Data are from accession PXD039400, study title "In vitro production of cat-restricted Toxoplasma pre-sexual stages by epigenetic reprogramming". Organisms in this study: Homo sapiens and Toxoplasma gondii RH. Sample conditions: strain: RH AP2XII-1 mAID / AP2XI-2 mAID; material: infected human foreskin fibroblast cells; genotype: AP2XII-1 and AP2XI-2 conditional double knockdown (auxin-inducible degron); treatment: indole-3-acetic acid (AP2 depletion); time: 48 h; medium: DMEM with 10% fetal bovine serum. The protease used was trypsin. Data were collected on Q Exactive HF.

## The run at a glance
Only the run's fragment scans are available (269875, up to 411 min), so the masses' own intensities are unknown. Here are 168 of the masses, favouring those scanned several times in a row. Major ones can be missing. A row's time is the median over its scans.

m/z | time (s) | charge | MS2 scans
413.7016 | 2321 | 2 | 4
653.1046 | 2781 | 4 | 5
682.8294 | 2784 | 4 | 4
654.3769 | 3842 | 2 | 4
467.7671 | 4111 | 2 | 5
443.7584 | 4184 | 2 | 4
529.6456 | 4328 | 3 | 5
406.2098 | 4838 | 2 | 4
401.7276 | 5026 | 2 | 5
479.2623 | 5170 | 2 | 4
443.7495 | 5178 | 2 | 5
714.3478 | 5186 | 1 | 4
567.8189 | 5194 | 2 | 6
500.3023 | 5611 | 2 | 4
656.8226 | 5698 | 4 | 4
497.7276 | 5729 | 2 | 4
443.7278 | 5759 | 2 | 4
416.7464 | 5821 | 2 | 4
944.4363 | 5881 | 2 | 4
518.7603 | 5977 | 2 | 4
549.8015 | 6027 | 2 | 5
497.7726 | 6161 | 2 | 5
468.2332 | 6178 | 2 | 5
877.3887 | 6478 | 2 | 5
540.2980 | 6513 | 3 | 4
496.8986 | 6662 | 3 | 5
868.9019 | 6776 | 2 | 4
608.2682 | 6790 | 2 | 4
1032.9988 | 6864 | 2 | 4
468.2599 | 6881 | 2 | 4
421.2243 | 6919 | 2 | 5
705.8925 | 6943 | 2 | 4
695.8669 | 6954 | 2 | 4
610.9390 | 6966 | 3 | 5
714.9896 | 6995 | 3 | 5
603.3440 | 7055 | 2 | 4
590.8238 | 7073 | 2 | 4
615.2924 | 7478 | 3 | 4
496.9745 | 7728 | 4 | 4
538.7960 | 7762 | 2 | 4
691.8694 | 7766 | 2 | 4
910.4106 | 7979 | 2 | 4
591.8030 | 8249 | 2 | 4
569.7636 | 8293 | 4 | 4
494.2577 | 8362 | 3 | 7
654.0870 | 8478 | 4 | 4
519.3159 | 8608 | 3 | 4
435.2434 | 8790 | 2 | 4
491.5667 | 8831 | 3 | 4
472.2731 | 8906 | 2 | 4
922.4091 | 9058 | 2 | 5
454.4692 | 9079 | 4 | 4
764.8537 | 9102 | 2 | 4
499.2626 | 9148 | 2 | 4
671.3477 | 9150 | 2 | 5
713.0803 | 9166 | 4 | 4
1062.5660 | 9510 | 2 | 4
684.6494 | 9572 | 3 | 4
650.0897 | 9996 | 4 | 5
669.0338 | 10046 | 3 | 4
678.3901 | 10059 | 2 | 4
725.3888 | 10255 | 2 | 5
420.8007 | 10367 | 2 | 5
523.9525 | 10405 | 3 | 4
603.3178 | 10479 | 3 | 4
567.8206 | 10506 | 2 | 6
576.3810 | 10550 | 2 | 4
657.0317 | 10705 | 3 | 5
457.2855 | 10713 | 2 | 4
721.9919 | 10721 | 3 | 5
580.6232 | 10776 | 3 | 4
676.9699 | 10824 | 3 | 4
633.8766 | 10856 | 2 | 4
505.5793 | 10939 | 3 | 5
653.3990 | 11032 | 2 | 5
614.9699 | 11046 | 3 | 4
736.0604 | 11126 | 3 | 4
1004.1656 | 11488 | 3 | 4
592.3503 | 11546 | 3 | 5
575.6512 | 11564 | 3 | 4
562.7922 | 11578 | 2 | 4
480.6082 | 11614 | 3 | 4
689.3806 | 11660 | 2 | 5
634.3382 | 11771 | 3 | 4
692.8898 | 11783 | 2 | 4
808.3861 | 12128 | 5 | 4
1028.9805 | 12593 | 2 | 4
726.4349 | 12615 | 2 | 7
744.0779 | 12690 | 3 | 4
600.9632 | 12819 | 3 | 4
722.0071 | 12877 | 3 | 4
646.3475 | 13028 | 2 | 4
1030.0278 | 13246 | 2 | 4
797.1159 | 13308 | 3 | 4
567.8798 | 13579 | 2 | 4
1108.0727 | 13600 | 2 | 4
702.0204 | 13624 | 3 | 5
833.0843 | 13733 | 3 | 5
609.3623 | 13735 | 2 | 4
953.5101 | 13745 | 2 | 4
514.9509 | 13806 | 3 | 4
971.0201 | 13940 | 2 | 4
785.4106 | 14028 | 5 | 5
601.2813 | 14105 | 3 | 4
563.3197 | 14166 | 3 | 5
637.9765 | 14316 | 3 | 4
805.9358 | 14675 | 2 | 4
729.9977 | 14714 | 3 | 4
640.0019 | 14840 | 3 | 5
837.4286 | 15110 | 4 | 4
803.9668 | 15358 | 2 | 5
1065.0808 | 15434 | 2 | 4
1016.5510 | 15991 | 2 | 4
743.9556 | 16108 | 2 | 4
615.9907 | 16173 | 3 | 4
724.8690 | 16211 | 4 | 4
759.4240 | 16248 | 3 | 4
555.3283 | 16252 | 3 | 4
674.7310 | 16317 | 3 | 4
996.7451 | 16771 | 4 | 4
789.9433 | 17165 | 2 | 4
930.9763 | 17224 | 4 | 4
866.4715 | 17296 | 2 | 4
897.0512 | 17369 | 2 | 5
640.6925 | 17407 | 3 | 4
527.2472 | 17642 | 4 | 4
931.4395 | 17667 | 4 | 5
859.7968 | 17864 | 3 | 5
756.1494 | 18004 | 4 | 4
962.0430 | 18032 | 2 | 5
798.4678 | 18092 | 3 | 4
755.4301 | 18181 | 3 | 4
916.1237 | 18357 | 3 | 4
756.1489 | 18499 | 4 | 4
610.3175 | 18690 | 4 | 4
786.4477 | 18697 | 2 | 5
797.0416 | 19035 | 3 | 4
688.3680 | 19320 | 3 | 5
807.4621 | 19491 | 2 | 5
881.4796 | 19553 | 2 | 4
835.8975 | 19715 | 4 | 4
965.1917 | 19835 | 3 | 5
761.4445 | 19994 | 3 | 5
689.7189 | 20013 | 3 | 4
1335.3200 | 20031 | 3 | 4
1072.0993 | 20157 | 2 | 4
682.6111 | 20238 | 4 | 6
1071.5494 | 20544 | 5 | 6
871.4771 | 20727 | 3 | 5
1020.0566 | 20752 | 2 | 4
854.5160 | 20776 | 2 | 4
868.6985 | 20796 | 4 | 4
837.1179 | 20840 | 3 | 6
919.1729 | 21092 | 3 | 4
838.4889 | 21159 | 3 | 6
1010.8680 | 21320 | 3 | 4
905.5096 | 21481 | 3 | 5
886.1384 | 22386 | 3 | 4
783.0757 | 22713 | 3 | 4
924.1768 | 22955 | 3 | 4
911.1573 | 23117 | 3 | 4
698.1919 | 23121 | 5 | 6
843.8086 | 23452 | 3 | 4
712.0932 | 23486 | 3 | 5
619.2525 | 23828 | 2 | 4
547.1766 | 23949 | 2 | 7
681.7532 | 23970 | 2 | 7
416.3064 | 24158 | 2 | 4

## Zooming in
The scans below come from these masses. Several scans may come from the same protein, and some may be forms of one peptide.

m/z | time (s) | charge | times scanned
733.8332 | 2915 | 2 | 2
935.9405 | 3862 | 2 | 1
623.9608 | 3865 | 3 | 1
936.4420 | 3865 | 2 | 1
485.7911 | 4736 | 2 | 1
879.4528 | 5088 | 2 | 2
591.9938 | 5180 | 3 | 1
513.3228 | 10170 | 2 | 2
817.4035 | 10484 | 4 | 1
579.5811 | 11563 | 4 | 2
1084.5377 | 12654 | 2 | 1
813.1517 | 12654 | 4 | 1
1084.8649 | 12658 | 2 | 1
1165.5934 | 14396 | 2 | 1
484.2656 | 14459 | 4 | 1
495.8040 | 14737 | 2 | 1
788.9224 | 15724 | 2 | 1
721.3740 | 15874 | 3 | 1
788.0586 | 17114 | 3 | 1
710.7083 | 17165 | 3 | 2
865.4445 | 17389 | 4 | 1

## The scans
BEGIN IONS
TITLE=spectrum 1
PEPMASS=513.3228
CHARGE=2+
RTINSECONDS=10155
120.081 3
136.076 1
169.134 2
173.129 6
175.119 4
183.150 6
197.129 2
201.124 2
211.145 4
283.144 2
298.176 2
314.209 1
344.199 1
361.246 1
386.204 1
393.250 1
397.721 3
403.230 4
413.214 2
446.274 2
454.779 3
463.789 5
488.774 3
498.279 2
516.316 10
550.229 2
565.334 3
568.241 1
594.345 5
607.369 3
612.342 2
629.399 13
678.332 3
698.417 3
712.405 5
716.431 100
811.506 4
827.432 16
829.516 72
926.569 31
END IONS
Annotated peaks: 716.431 y_6; 829.516 y_7; 926.569 y_8; 629.399 y_5; 516.316 y_4; 183.150 internal-PL-CO; 463.789 y_8++; 175.119 y_1; 811.506 y_7-H2O; 211.145 internal-PL; 403.230 y_3; 698.417 y_6-H2O; 454.779 y_8-H2O++; 298.176 internal-PLS; 197.129 b_2; 169.134 a_2; 386.204 y_3-NH3; 314.209 internal-LSL
Proposed peptide: VPLSLLLDR
Estimated confidence: 0.99
Apparently also in the isolation window: SLDFGFTIK/2 at m/z 514.28, with 201.124 b_2; 361.246 y_3; 565.334 y_5; 712.405 y_6; 827.432 y_7

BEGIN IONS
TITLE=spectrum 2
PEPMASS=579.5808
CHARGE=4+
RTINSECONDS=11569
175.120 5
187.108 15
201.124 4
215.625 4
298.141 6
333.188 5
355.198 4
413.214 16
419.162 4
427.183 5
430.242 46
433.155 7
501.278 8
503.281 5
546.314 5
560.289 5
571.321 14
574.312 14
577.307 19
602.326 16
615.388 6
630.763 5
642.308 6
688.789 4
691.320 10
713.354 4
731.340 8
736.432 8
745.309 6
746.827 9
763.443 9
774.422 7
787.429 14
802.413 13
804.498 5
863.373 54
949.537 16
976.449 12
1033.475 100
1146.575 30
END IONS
Annotated peaks: 430.242 y_4; 413.214 y_4-NH3; 602.326 y_6; 501.278 y_5; 736.432 b_13++; 298.141 internal-PAE; 175.120 y_1; 333.188 y_3; 427.183 internal-PAEE; 804.498 b_7; 215.625 y_4++; 713.354 y_7-H2O
Proposed peptide: VLLLHLDKLPAEELETAPASR
Estimated confidence: 0.90

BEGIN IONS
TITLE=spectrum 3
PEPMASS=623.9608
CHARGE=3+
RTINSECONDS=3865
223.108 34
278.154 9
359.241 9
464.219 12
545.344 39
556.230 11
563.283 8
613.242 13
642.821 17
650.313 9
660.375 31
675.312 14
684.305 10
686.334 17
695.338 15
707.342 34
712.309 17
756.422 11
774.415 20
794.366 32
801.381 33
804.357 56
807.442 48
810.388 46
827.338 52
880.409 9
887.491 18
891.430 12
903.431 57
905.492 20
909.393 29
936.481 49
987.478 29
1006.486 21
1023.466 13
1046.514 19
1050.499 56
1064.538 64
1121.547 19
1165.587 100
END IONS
Annotated peaks: 1165.587 y_10; 1064.538 y_9; 936.481 y_8; 807.442 y_7; 810.388 y_14++; 545.344 y_5; 223.108 a_2; 801.381 y_14-H2O++; 660.375 y_6; 642.821 y_11-H2O++; 686.334 y_12-H2O++; 695.338 y_12++; 359.241 y_3
Proposed peptide: SYTESHTQEFDSVAIR
Estimated confidence: 0.99
Apparently also in the isolation window: GEHTMGVDMDSGSVADMK/3 at m/z 622.93, with 278.154 y_2; 464.219 y_4; 613.242 b_6; 707.342 y_7; 712.309 b_7; 827.338 b_8

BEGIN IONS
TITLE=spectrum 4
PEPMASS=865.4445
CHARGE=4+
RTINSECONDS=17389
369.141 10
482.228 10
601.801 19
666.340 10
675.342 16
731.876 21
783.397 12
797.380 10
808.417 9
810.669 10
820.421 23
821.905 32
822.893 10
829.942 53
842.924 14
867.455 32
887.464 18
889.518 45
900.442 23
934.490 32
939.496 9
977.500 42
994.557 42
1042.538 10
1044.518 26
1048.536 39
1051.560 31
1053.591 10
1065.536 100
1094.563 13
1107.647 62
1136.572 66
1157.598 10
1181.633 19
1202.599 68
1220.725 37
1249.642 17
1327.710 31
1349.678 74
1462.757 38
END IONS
Annotated peaks: 1065.536 y_8; 1349.678 y_10; 1202.599 y_9; 829.942 y_13++; 1462.757 y_11; 900.442 b_17++; 731.876 y_11++; 601.801 y_9++; 887.464 y_14++; 675.342 y_10++; 842.924 b_16++; 666.340 y_10-H2O++
Proposed peptide: VGPM(+15.99)QNIAIRPADAAYDPVLFHSDFWLLER via the M+1 peak
Estimated confidence: 0.55
Close rivals: other (0.45)

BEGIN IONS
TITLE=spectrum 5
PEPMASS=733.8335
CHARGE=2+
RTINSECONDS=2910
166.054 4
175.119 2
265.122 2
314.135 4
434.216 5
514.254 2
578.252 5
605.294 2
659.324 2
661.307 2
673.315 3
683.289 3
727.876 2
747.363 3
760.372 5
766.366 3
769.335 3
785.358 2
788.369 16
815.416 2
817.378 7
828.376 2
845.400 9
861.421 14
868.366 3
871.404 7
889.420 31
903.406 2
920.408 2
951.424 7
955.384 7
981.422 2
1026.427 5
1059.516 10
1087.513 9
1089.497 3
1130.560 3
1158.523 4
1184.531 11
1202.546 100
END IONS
Annotated peaks: 1202.546 b_10; 889.420 b_7; 788.369 b_6; 861.421 a_7; 1184.531 b_10-H2O; 1059.516 a_9; 1087.513 b_9; 871.404 b_7-H2O; 760.372 a_6; 578.252 y_5; 434.216 b_3; 314.135 internal-PTD; 166.054 y_1; 659.324 b_5; 265.122 y_2; 514.254 y_5-CH4SO
Proposed peptide: NYRPQETPTDVM(+15.99)
Estimated confidence: 0.99

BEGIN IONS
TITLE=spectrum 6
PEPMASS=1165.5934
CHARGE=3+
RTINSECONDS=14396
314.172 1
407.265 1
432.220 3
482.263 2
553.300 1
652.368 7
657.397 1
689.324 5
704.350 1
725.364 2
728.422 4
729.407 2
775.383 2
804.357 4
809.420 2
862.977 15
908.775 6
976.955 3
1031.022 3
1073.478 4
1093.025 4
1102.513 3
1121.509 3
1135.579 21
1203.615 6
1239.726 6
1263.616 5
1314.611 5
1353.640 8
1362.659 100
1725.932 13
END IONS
Annotated peaks: 1362.659 y_29++; 1353.640 y_29-H2O++; 652.368 b_7-H2O; 689.324 y_7; 804.357 y_8; 1073.478 y_23++; 432.220 y_4; 314.172 b_3; 407.265 internal-VPPL
Proposed peptide: ALELGVSVPPLVTASAGGSDILSTHSAASDAADAADR via the M+2 peak
Estimated confidence: 0.60
Close rivals: other (0.40)

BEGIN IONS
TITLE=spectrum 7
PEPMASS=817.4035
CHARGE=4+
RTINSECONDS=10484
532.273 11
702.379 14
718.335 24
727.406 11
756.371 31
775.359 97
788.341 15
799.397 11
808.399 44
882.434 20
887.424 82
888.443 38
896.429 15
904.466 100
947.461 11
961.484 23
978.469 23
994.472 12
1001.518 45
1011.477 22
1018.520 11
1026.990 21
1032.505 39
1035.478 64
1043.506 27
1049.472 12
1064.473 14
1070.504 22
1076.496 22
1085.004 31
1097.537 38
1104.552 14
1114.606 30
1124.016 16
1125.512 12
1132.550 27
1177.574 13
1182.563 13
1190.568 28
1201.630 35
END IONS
Annotated peaks: 775.359 y_7; 887.424 b_8; 1035.478 y_18++; 1001.518 y_9; 1097.537 b_10; 888.443 y_8; 1201.630 y_11; 756.371 b_7; 1085.004 y_19++; 1114.606 y_10; 1132.550 y_20-H2O++; 718.335 y_6; 1076.496 b_19++; 1026.990 y_18-NH3++; 1124.016 b_20-H2O++; 532.273 y_4
Proposed peptide: VTSLM(+15.99)HAMPIVTNEEEEHSLLLGGEVEER via the M+1 peak
Estimated confidence: 0.85
Close rivals: other (0.15)

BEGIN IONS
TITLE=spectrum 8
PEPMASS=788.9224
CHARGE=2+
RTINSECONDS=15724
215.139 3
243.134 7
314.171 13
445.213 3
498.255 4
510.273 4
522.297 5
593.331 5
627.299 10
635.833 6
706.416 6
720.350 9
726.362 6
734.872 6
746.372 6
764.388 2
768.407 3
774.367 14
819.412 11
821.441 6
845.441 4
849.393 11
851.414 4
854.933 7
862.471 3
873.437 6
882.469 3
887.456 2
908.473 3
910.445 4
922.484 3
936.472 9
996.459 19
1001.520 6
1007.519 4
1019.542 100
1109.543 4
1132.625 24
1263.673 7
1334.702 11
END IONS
Annotated peaks: 1019.542 y_9; 1132.625 y_10; 314.171 b_3; 1334.702 y_12; 627.299 internal-PTDLAE; 1263.673 y_11; 243.134 b_2; 706.416 y_6; 821.441 y_7; 593.331 y_5; 522.297 y_4; 498.255 internal-PTDLA; 510.273 y_9++; 445.213 b_4; 922.484 y_8; 215.139 a_2
Proposed peptide: LEAMLPTDLAEFVK
Estimated confidence: 0.99
Apparently also in the isolation window: LPLLESEVGGVC(+57.02)LFESNAIC(+57.02)R/3 at m/z 788.40, with 720.350 y_6; 849.393 y_7; 996.459 y_8; 1109.543 y_9

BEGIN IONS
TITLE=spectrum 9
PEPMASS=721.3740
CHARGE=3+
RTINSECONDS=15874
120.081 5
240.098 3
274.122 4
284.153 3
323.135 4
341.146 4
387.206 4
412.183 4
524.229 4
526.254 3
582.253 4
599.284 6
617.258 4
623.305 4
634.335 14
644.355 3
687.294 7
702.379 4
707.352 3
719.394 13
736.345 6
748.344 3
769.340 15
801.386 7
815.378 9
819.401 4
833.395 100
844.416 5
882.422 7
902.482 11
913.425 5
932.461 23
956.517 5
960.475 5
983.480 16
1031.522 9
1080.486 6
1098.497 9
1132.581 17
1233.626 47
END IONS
Annotated peaks: 833.395 y_6; 1233.626 y_10; 932.461 y_7; 1132.581 y_9; 902.482 y_15++; 1031.522 y_8; 687.294 internal-PHW(+31.99)AY; 736.345 y_5; 599.284 y_4; 412.183 b_4-H2O; 582.253 y_4-NH3; 387.206 internal-LC(+57.02)L; 274.122 internal-LC(+57.02); 524.229 internal-PHW(+31.99)A; 341.146 b_3-H2O; 526.254 b_5-NH3; 240.098 b_2-H2O
Proposed peptide: EQTALC(+57.02)LITTVVPHW(+31.99)AYK
Estimated confidence: 0.40
Close rivals: other (0.60)

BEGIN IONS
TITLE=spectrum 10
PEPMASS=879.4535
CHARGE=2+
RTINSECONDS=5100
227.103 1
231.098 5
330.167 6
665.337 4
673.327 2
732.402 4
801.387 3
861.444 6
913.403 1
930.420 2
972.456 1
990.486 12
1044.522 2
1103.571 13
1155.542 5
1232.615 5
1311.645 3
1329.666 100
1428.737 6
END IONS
Annotated peaks: 1329.666 y_11; 1103.571 y_9; 990.486 y_8; 861.444 y_7; 1428.737 y_12; 330.167 b_3; 1232.615 y_10; 231.098 b_2; 732.402 y_6; 665.337 y_11++; 1311.645 y_11-H2O; 227.103 internal-PE
Proposed peptide: TEVVPEIEESQTLQR
Estimated confidence: 0.99

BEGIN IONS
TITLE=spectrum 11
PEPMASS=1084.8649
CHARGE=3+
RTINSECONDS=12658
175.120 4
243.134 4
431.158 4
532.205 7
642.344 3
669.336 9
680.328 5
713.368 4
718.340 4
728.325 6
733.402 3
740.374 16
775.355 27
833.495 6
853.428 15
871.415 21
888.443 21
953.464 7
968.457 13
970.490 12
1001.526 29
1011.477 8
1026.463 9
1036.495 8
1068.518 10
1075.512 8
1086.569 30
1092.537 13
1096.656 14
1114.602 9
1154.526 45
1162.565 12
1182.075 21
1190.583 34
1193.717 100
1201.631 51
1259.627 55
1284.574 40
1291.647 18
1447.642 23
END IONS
Annotated peaks: 1201.631 y_11; 1190.583 y_21++; 1001.526 y_9; 775.355 y_7; 888.443 y_8; 871.415 b_8; 1182.075 b_21++; 740.374 b_7; 968.457 b_9; 1114.602 y_10; 669.336 b_6; 175.120 y_1; 718.340 y_6
Proposed peptide: VTSLMHAMPIVTN(+0.98)EEEEHSLLLGGEVEER via the M+2 peak
Estimated confidence: 0.90

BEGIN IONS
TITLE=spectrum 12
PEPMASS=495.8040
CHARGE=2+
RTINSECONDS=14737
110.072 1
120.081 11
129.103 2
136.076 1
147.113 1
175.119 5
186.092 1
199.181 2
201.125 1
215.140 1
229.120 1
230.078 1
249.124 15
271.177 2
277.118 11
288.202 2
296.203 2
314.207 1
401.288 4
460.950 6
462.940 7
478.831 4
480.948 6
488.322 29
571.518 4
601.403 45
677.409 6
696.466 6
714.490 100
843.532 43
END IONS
Annotated peaks: 714.490 y_6; 601.403 y_5; 843.532 y_7; 488.322 y_4; 249.124 a_2; 277.118 b_2; 120.081 immonium F; 175.119 y_1; 401.288 y_3; 271.177 y_2-NH3; 288.202 y_2; 314.207 internal-LLS; 201.125 internal-LS
Proposed peptide: FELLSLIR
Estimated confidence: 0.99

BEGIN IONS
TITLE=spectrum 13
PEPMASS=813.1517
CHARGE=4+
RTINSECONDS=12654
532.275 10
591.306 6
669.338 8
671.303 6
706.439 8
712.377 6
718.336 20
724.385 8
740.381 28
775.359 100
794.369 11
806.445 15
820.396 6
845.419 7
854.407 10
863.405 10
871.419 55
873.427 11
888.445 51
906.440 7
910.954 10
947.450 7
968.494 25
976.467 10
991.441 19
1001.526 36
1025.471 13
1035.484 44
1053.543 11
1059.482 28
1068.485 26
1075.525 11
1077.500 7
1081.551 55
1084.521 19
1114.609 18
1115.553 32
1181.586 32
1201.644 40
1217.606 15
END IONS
Annotated peaks: 775.359 y_7; 1081.551 b_10; 871.419 b_8; 888.445 y_8; 1035.484 y_18++; 1201.644 y_11; 1001.526 y_9; 1181.586 b_21++; 740.381 b_7; 1059.482 b_19-H2O++; 1068.485 b_19++; 718.336 y_6; 1114.609 y_10; 854.407 y_15-H2O++; 532.275 b_5; 669.338 b_6; 947.450 b_17-H2O++; 712.377 a_7
Proposed peptide: VTSLMHAMPIVTNEEEEHSLLLGGEVEER
Estimated confidence: 0.90

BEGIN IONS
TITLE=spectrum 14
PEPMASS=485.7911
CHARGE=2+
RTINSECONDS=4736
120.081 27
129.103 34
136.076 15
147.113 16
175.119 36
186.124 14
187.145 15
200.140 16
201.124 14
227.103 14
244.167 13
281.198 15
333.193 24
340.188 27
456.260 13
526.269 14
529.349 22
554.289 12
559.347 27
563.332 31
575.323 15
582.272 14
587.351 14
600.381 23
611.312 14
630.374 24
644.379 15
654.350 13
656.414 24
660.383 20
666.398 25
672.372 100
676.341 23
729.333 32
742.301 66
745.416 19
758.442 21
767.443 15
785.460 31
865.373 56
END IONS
Annotated peaks: 672.372 y_5; 129.103 y_1-H2O; 785.460 y_6; 340.188 internal-LPE; 333.193 y_2; 147.113 y_1; 575.323 y_4; 281.198 b_3-H2O; 767.443 y_6-H2O; 186.124 b_2; 526.269 internal-PEIW
Proposed peptide: GKLPEIWK
Estimated confidence: 0.99

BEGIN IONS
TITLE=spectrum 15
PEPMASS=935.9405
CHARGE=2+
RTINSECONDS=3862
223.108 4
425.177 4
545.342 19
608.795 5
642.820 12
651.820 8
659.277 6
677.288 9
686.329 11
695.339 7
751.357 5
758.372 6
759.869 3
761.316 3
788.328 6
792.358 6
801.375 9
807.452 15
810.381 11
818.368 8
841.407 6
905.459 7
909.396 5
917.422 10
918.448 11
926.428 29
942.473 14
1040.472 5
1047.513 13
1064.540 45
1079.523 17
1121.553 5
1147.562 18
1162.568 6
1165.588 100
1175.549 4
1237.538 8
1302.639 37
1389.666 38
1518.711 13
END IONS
Annotated peaks: 1165.588 y_10; 1064.540 y_9; 1389.666 y_12; 1302.639 y_11; 926.428 prec-H2O++; 545.342 y_5; 1147.562 y_10-H2O; 807.452 y_7; 1518.711 y_13; 1047.513 y_9-NH3; 642.820 y_11-H2O++; 686.329 y_12-H2O++; 810.381 y_14++; 801.375 y_14-H2O++; 651.820 y_11++; 695.339 y_12++; 788.328 b_7-H2O; 751.357 y_13-NH3++; 223.108 a_2; 759.869 y_13++
Proposed peptide: SYTESHTQEFDSVAIR via the M+1 peak
Estimated confidence: 0.99

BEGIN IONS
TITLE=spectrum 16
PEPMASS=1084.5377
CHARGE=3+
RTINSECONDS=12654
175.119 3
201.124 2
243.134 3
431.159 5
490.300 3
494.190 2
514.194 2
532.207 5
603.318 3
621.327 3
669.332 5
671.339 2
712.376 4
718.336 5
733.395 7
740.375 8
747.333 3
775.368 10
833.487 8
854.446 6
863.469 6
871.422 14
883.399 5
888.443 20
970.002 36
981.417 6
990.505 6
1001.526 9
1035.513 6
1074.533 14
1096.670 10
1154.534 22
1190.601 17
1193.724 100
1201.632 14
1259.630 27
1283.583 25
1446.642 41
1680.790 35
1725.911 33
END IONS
Annotated peaks: 888.443 y_8; 871.422 b_8; 1201.632 y_11; 775.368 y_7; 1001.526 y_9; 740.375 b_7; 883.399 b_16-NH3++; 718.336 y_6; 669.332 b_6; 712.376 a_7; 175.119 y_1; 201.124 b_2
Proposed peptide: VTSLMHAMPIVTNEEEEHSLLLGGEVEER via the M+2 peak
Estimated confidence: 0.85
Close rivals: other (0.15)

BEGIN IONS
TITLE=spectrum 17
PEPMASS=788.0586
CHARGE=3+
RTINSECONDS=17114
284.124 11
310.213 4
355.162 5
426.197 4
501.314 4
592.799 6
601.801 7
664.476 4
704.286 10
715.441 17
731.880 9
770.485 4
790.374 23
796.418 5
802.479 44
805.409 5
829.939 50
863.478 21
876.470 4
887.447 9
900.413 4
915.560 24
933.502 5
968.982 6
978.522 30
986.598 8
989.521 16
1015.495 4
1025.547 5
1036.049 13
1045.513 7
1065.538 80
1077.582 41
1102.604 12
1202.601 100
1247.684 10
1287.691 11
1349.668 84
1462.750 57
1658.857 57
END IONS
Annotated peaks: 1202.601 y_9; 1349.668 y_10; 1065.538 y_8; 1462.750 y_11; 1658.857 y_13; 829.939 y_13++; 863.478 y_6; 284.124 b_3; 704.286 b_7; 731.880 y_11++; 887.447 y_14++; 601.801 y_9++; 592.799 y_9-H2O++; 968.982 y_15++; 355.162 b_4; 426.197 b_5; 310.213 internal-PVL; 900.413 b_9
Proposed peptide: PADAAYDPVLFHSDFWLLER
Estimated confidence: 0.99

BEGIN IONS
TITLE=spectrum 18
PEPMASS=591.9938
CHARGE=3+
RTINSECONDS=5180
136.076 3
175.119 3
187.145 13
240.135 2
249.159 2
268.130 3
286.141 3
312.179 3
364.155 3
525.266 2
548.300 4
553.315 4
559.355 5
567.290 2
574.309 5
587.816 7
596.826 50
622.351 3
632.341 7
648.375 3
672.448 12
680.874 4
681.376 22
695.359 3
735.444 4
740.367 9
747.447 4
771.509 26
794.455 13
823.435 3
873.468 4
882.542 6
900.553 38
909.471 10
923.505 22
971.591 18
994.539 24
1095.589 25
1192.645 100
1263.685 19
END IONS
Annotated peaks: 1192.645 y_10; 596.826 y_10++; 1095.589 y_9; 994.539 y_8; 681.376 y_5; 923.505 y_7; 1263.685 y_11; 187.145 a_2; 794.455 y_6; 632.341 y_11++; 587.816 y_10-H2O++; 548.300 y_9++; 680.874 y_12++; 553.315 y_4; 175.119 y_1; 312.179 y_2; 240.135 internal-AAP
Proposed peptide: TLGAAPAPTAELQQLHR
Estimated confidence: 0.99

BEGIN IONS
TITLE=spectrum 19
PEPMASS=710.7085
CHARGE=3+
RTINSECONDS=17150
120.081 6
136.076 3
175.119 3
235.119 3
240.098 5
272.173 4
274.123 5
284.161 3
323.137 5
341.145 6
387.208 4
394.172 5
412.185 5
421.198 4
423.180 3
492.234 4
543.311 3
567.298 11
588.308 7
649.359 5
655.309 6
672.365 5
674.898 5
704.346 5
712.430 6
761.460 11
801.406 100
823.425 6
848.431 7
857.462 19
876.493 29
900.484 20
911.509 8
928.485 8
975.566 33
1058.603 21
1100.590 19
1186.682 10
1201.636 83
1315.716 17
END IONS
Annotated peaks: 801.406 y_6; 1201.636 y_10; 900.484 y_7; 1100.590 y_9; 567.298 y_4; 928.485 y_16-NH3++; 341.145 b_3-H2O; 649.359 y_11-NH3++; 274.123 internal-LC(+57.02); 704.346 y_5; 412.185 b_4-H2O; 240.098 b_2-H2O; 421.198 internal-PHW; 492.234 internal-PHWA; 387.208 internal-LC(+57.02)L; 235.119 internal-PH; 136.076 immonium Y
Proposed peptide: EQTALC(+57.02)LITTVVPHWAYK
Estimated confidence: 0.90

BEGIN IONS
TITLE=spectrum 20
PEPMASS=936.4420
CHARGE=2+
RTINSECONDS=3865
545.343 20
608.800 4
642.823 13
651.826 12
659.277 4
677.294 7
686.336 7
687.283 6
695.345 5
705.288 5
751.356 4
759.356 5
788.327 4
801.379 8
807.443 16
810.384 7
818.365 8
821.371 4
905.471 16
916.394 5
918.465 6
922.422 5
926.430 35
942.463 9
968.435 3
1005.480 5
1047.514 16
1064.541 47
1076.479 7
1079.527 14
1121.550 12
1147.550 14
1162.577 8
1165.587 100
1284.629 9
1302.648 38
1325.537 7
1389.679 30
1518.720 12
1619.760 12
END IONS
Annotated peaks: 1165.587 y_10; 1064.541 y_9; 1302.648 y_11; 926.430 prec-H2O++; 1389.679 y_12; 545.343 y_5; 807.443 y_7; 1047.514 y_9-NH3; 642.823 y_11-H2O++; 651.826 y_11++; 1518.720 y_13; 1619.760 y_14; 1284.629 y_11-H2O; 801.379 y_14-H2O++; 686.336 y_12-H2O++; 677.294 a_6; 1325.537 b_11; 810.384 y_14++; 918.465 y_8-H2O; 687.283 b_6-H2O; 695.345 y_12++; 705.288 b_6; 916.394 b_8-H2O; 751.356 y_13-NH3++; 788.327 b_7-H2O
Proposed peptide: SYTESHTQEFDSVAIR via the M+2 peak
Estimated confidence: 0.99

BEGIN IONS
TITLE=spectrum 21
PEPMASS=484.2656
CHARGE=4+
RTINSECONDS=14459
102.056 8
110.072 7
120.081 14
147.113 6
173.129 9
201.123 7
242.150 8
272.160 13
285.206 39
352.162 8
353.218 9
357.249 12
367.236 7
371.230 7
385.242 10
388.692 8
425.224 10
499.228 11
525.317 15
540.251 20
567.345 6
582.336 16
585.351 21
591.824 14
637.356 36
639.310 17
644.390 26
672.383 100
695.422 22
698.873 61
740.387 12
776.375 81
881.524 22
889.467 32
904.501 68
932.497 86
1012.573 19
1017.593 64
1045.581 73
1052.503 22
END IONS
Annotated peaks: 776.375 y_6; 1045.581 b_9; 1017.593 a_9; 889.467 y_7; 1052.503 y_8; 540.251 y_4; 639.310 y_5; 120.081 immonium F; 499.228 internal-HVDF; 425.224 y_3; 173.129 a_2; 352.162 internal-HVD; 388.692 y_6++; 110.072 immonium H; 201.123 b_2; 147.113 y_1
Proposed peptide: LSLRPAFPYIHVDFMK
Estimated confidence: 0.99

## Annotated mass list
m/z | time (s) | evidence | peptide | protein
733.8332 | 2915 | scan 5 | NYRPQETPTDVM(+15.99) | Cleft lip and palate associated transmembrane protein 1, putative (A0A0F7UUF0)
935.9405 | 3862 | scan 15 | SYTESHTQEFDSVAIR via the M+1 peak | Cleft lip and palate associated transmembrane protein 1, putative (A0A0F7UUF0)
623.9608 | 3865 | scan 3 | SYTESHTQEFDSVAIR | Cleft lip and palate associated transmembrane protein 1, putative (A0A0F7UUF0)
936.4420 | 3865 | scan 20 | SYTESHTQEFDSVAIR via the M+2 peak | Cleft lip and palate associated transmembrane protein 1, putative (A0A0F7UUF0)
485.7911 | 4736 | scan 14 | GKLPEIWK | Cleft lip and palate associated transmembrane protein 1, putative (A0A0F7UUF0)
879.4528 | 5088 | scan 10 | TEVVPEIEESQTLQR | Cleft lip and palate associated transmembrane protein 1, putative (A0A0F7UUF0)
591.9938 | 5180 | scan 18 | TLGAAPAPTAELQQLHR | Cleft lip and palate associated transmembrane protein 1, putative (A0A0F7UUF0)
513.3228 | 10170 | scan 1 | VPLSLLLDR | Cleft lip and palate associated transmembrane protein 1, putative (A0A0F7UUF0)
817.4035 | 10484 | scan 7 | VTSLM(+15.99)HAMPIVTNEEEEHSLLLGGEVEER via the M+1 peak | Cleft lip and palate associated transmembrane protein 1, putative (A0A0F7UUF0)
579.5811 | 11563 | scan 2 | VLLLHLDKLPAEELETAPASR | Sporozoite protein with an altered thrombospondin repeat SPATR (B9PY79)
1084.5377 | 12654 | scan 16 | VTSLMHAMPIVTNEEEEHSLLLGGEVEER via the M+2 peak | Cleft lip and palate associated transmembrane protein 1, putative (A0A0F7UUF0)
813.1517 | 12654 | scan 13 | VTSLMHAMPIVTNEEEEHSLLLGGEVEER | Cleft lip and palate associated transmembrane protein 1, putative (A0A0F7UUF0)
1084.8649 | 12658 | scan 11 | VTSLMHAMPIVTN(+0.98)EEEEHSLLLGGEVEER via the M+2 peak | Cleft lip and palate associated transmembrane protein 1, putative (A0A0F7UUF0)
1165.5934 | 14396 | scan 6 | ALELGVSVPPLVTASAGGSDILSTHSAASDAADAADR via the M+2 peak (uncertain) | Sporozoite protein with an altered thrombospondin repeat SPATR (B9PY79), if the peptide is right
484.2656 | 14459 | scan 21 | LSLRPAFPYIHVDFMK | Cleft lip and palate associated transmembrane protein 1, putative (A0A0F7UUF0)
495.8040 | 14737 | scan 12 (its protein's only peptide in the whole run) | FELLSLIR | SAM-dependent methyltransferase (V4ZR02) (rests on one peptide)
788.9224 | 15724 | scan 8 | LEAMLPTDLAEFVK | Sporozoite protein with an altered thrombospondin repeat SPATR (B9PY79)
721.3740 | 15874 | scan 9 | EQTALC(+57.02)LITTVVPHW(+31.99)AYK (only a guess) | Cleft lip and palate associated transmembrane protein 1, putative (A0A0F7UUF0), if the peptide is right
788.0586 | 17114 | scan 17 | PADAAYDPVLFHSDFWLLER | Cleft lip and palate associated transmembrane protein 1, putative (A0A0F7UUF0)
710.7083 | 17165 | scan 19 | EQTALC(+57.02)LITTVVPHWAYK | Cleft lip and palate associated transmembrane protein 1, putative (A0A0F7UUF0)
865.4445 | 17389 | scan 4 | VGPM(+15.99)QNIAIRPADAAYDPVLFHSDFWLLER via the M+1 peak (uncertain) | Cleft lip and palate associated transmembrane protein 1, putative (A0A0F7UUF0), if the peptide is right

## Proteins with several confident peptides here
- Scans 1, 3, 5, 7, 10, 11, 13, 14, 15, 16, 17, 18, 19, 20 and 21: 10 peptides of Cleft lip and palate associated transmembrane protein 1, putative (BN1205_044130, A0A0F7UUF0, Toxoplasma gondii). These scans cover residues 160-168, 277-294, 297-348, 396-415, 566-597, 715-731 and 792-803 of its 803 residues. Scans 4 and 9 may belong here too.
- Scans 2 and 8: 2 peptides of Sporozoite protein with an altered thrombospondin repeat SPATR (BN1205_013890, B9PY79, Toxoplasma gondii). These scans cover residues 291-311 and 361-374 of its 534 residues. Scan 6 may belong here too.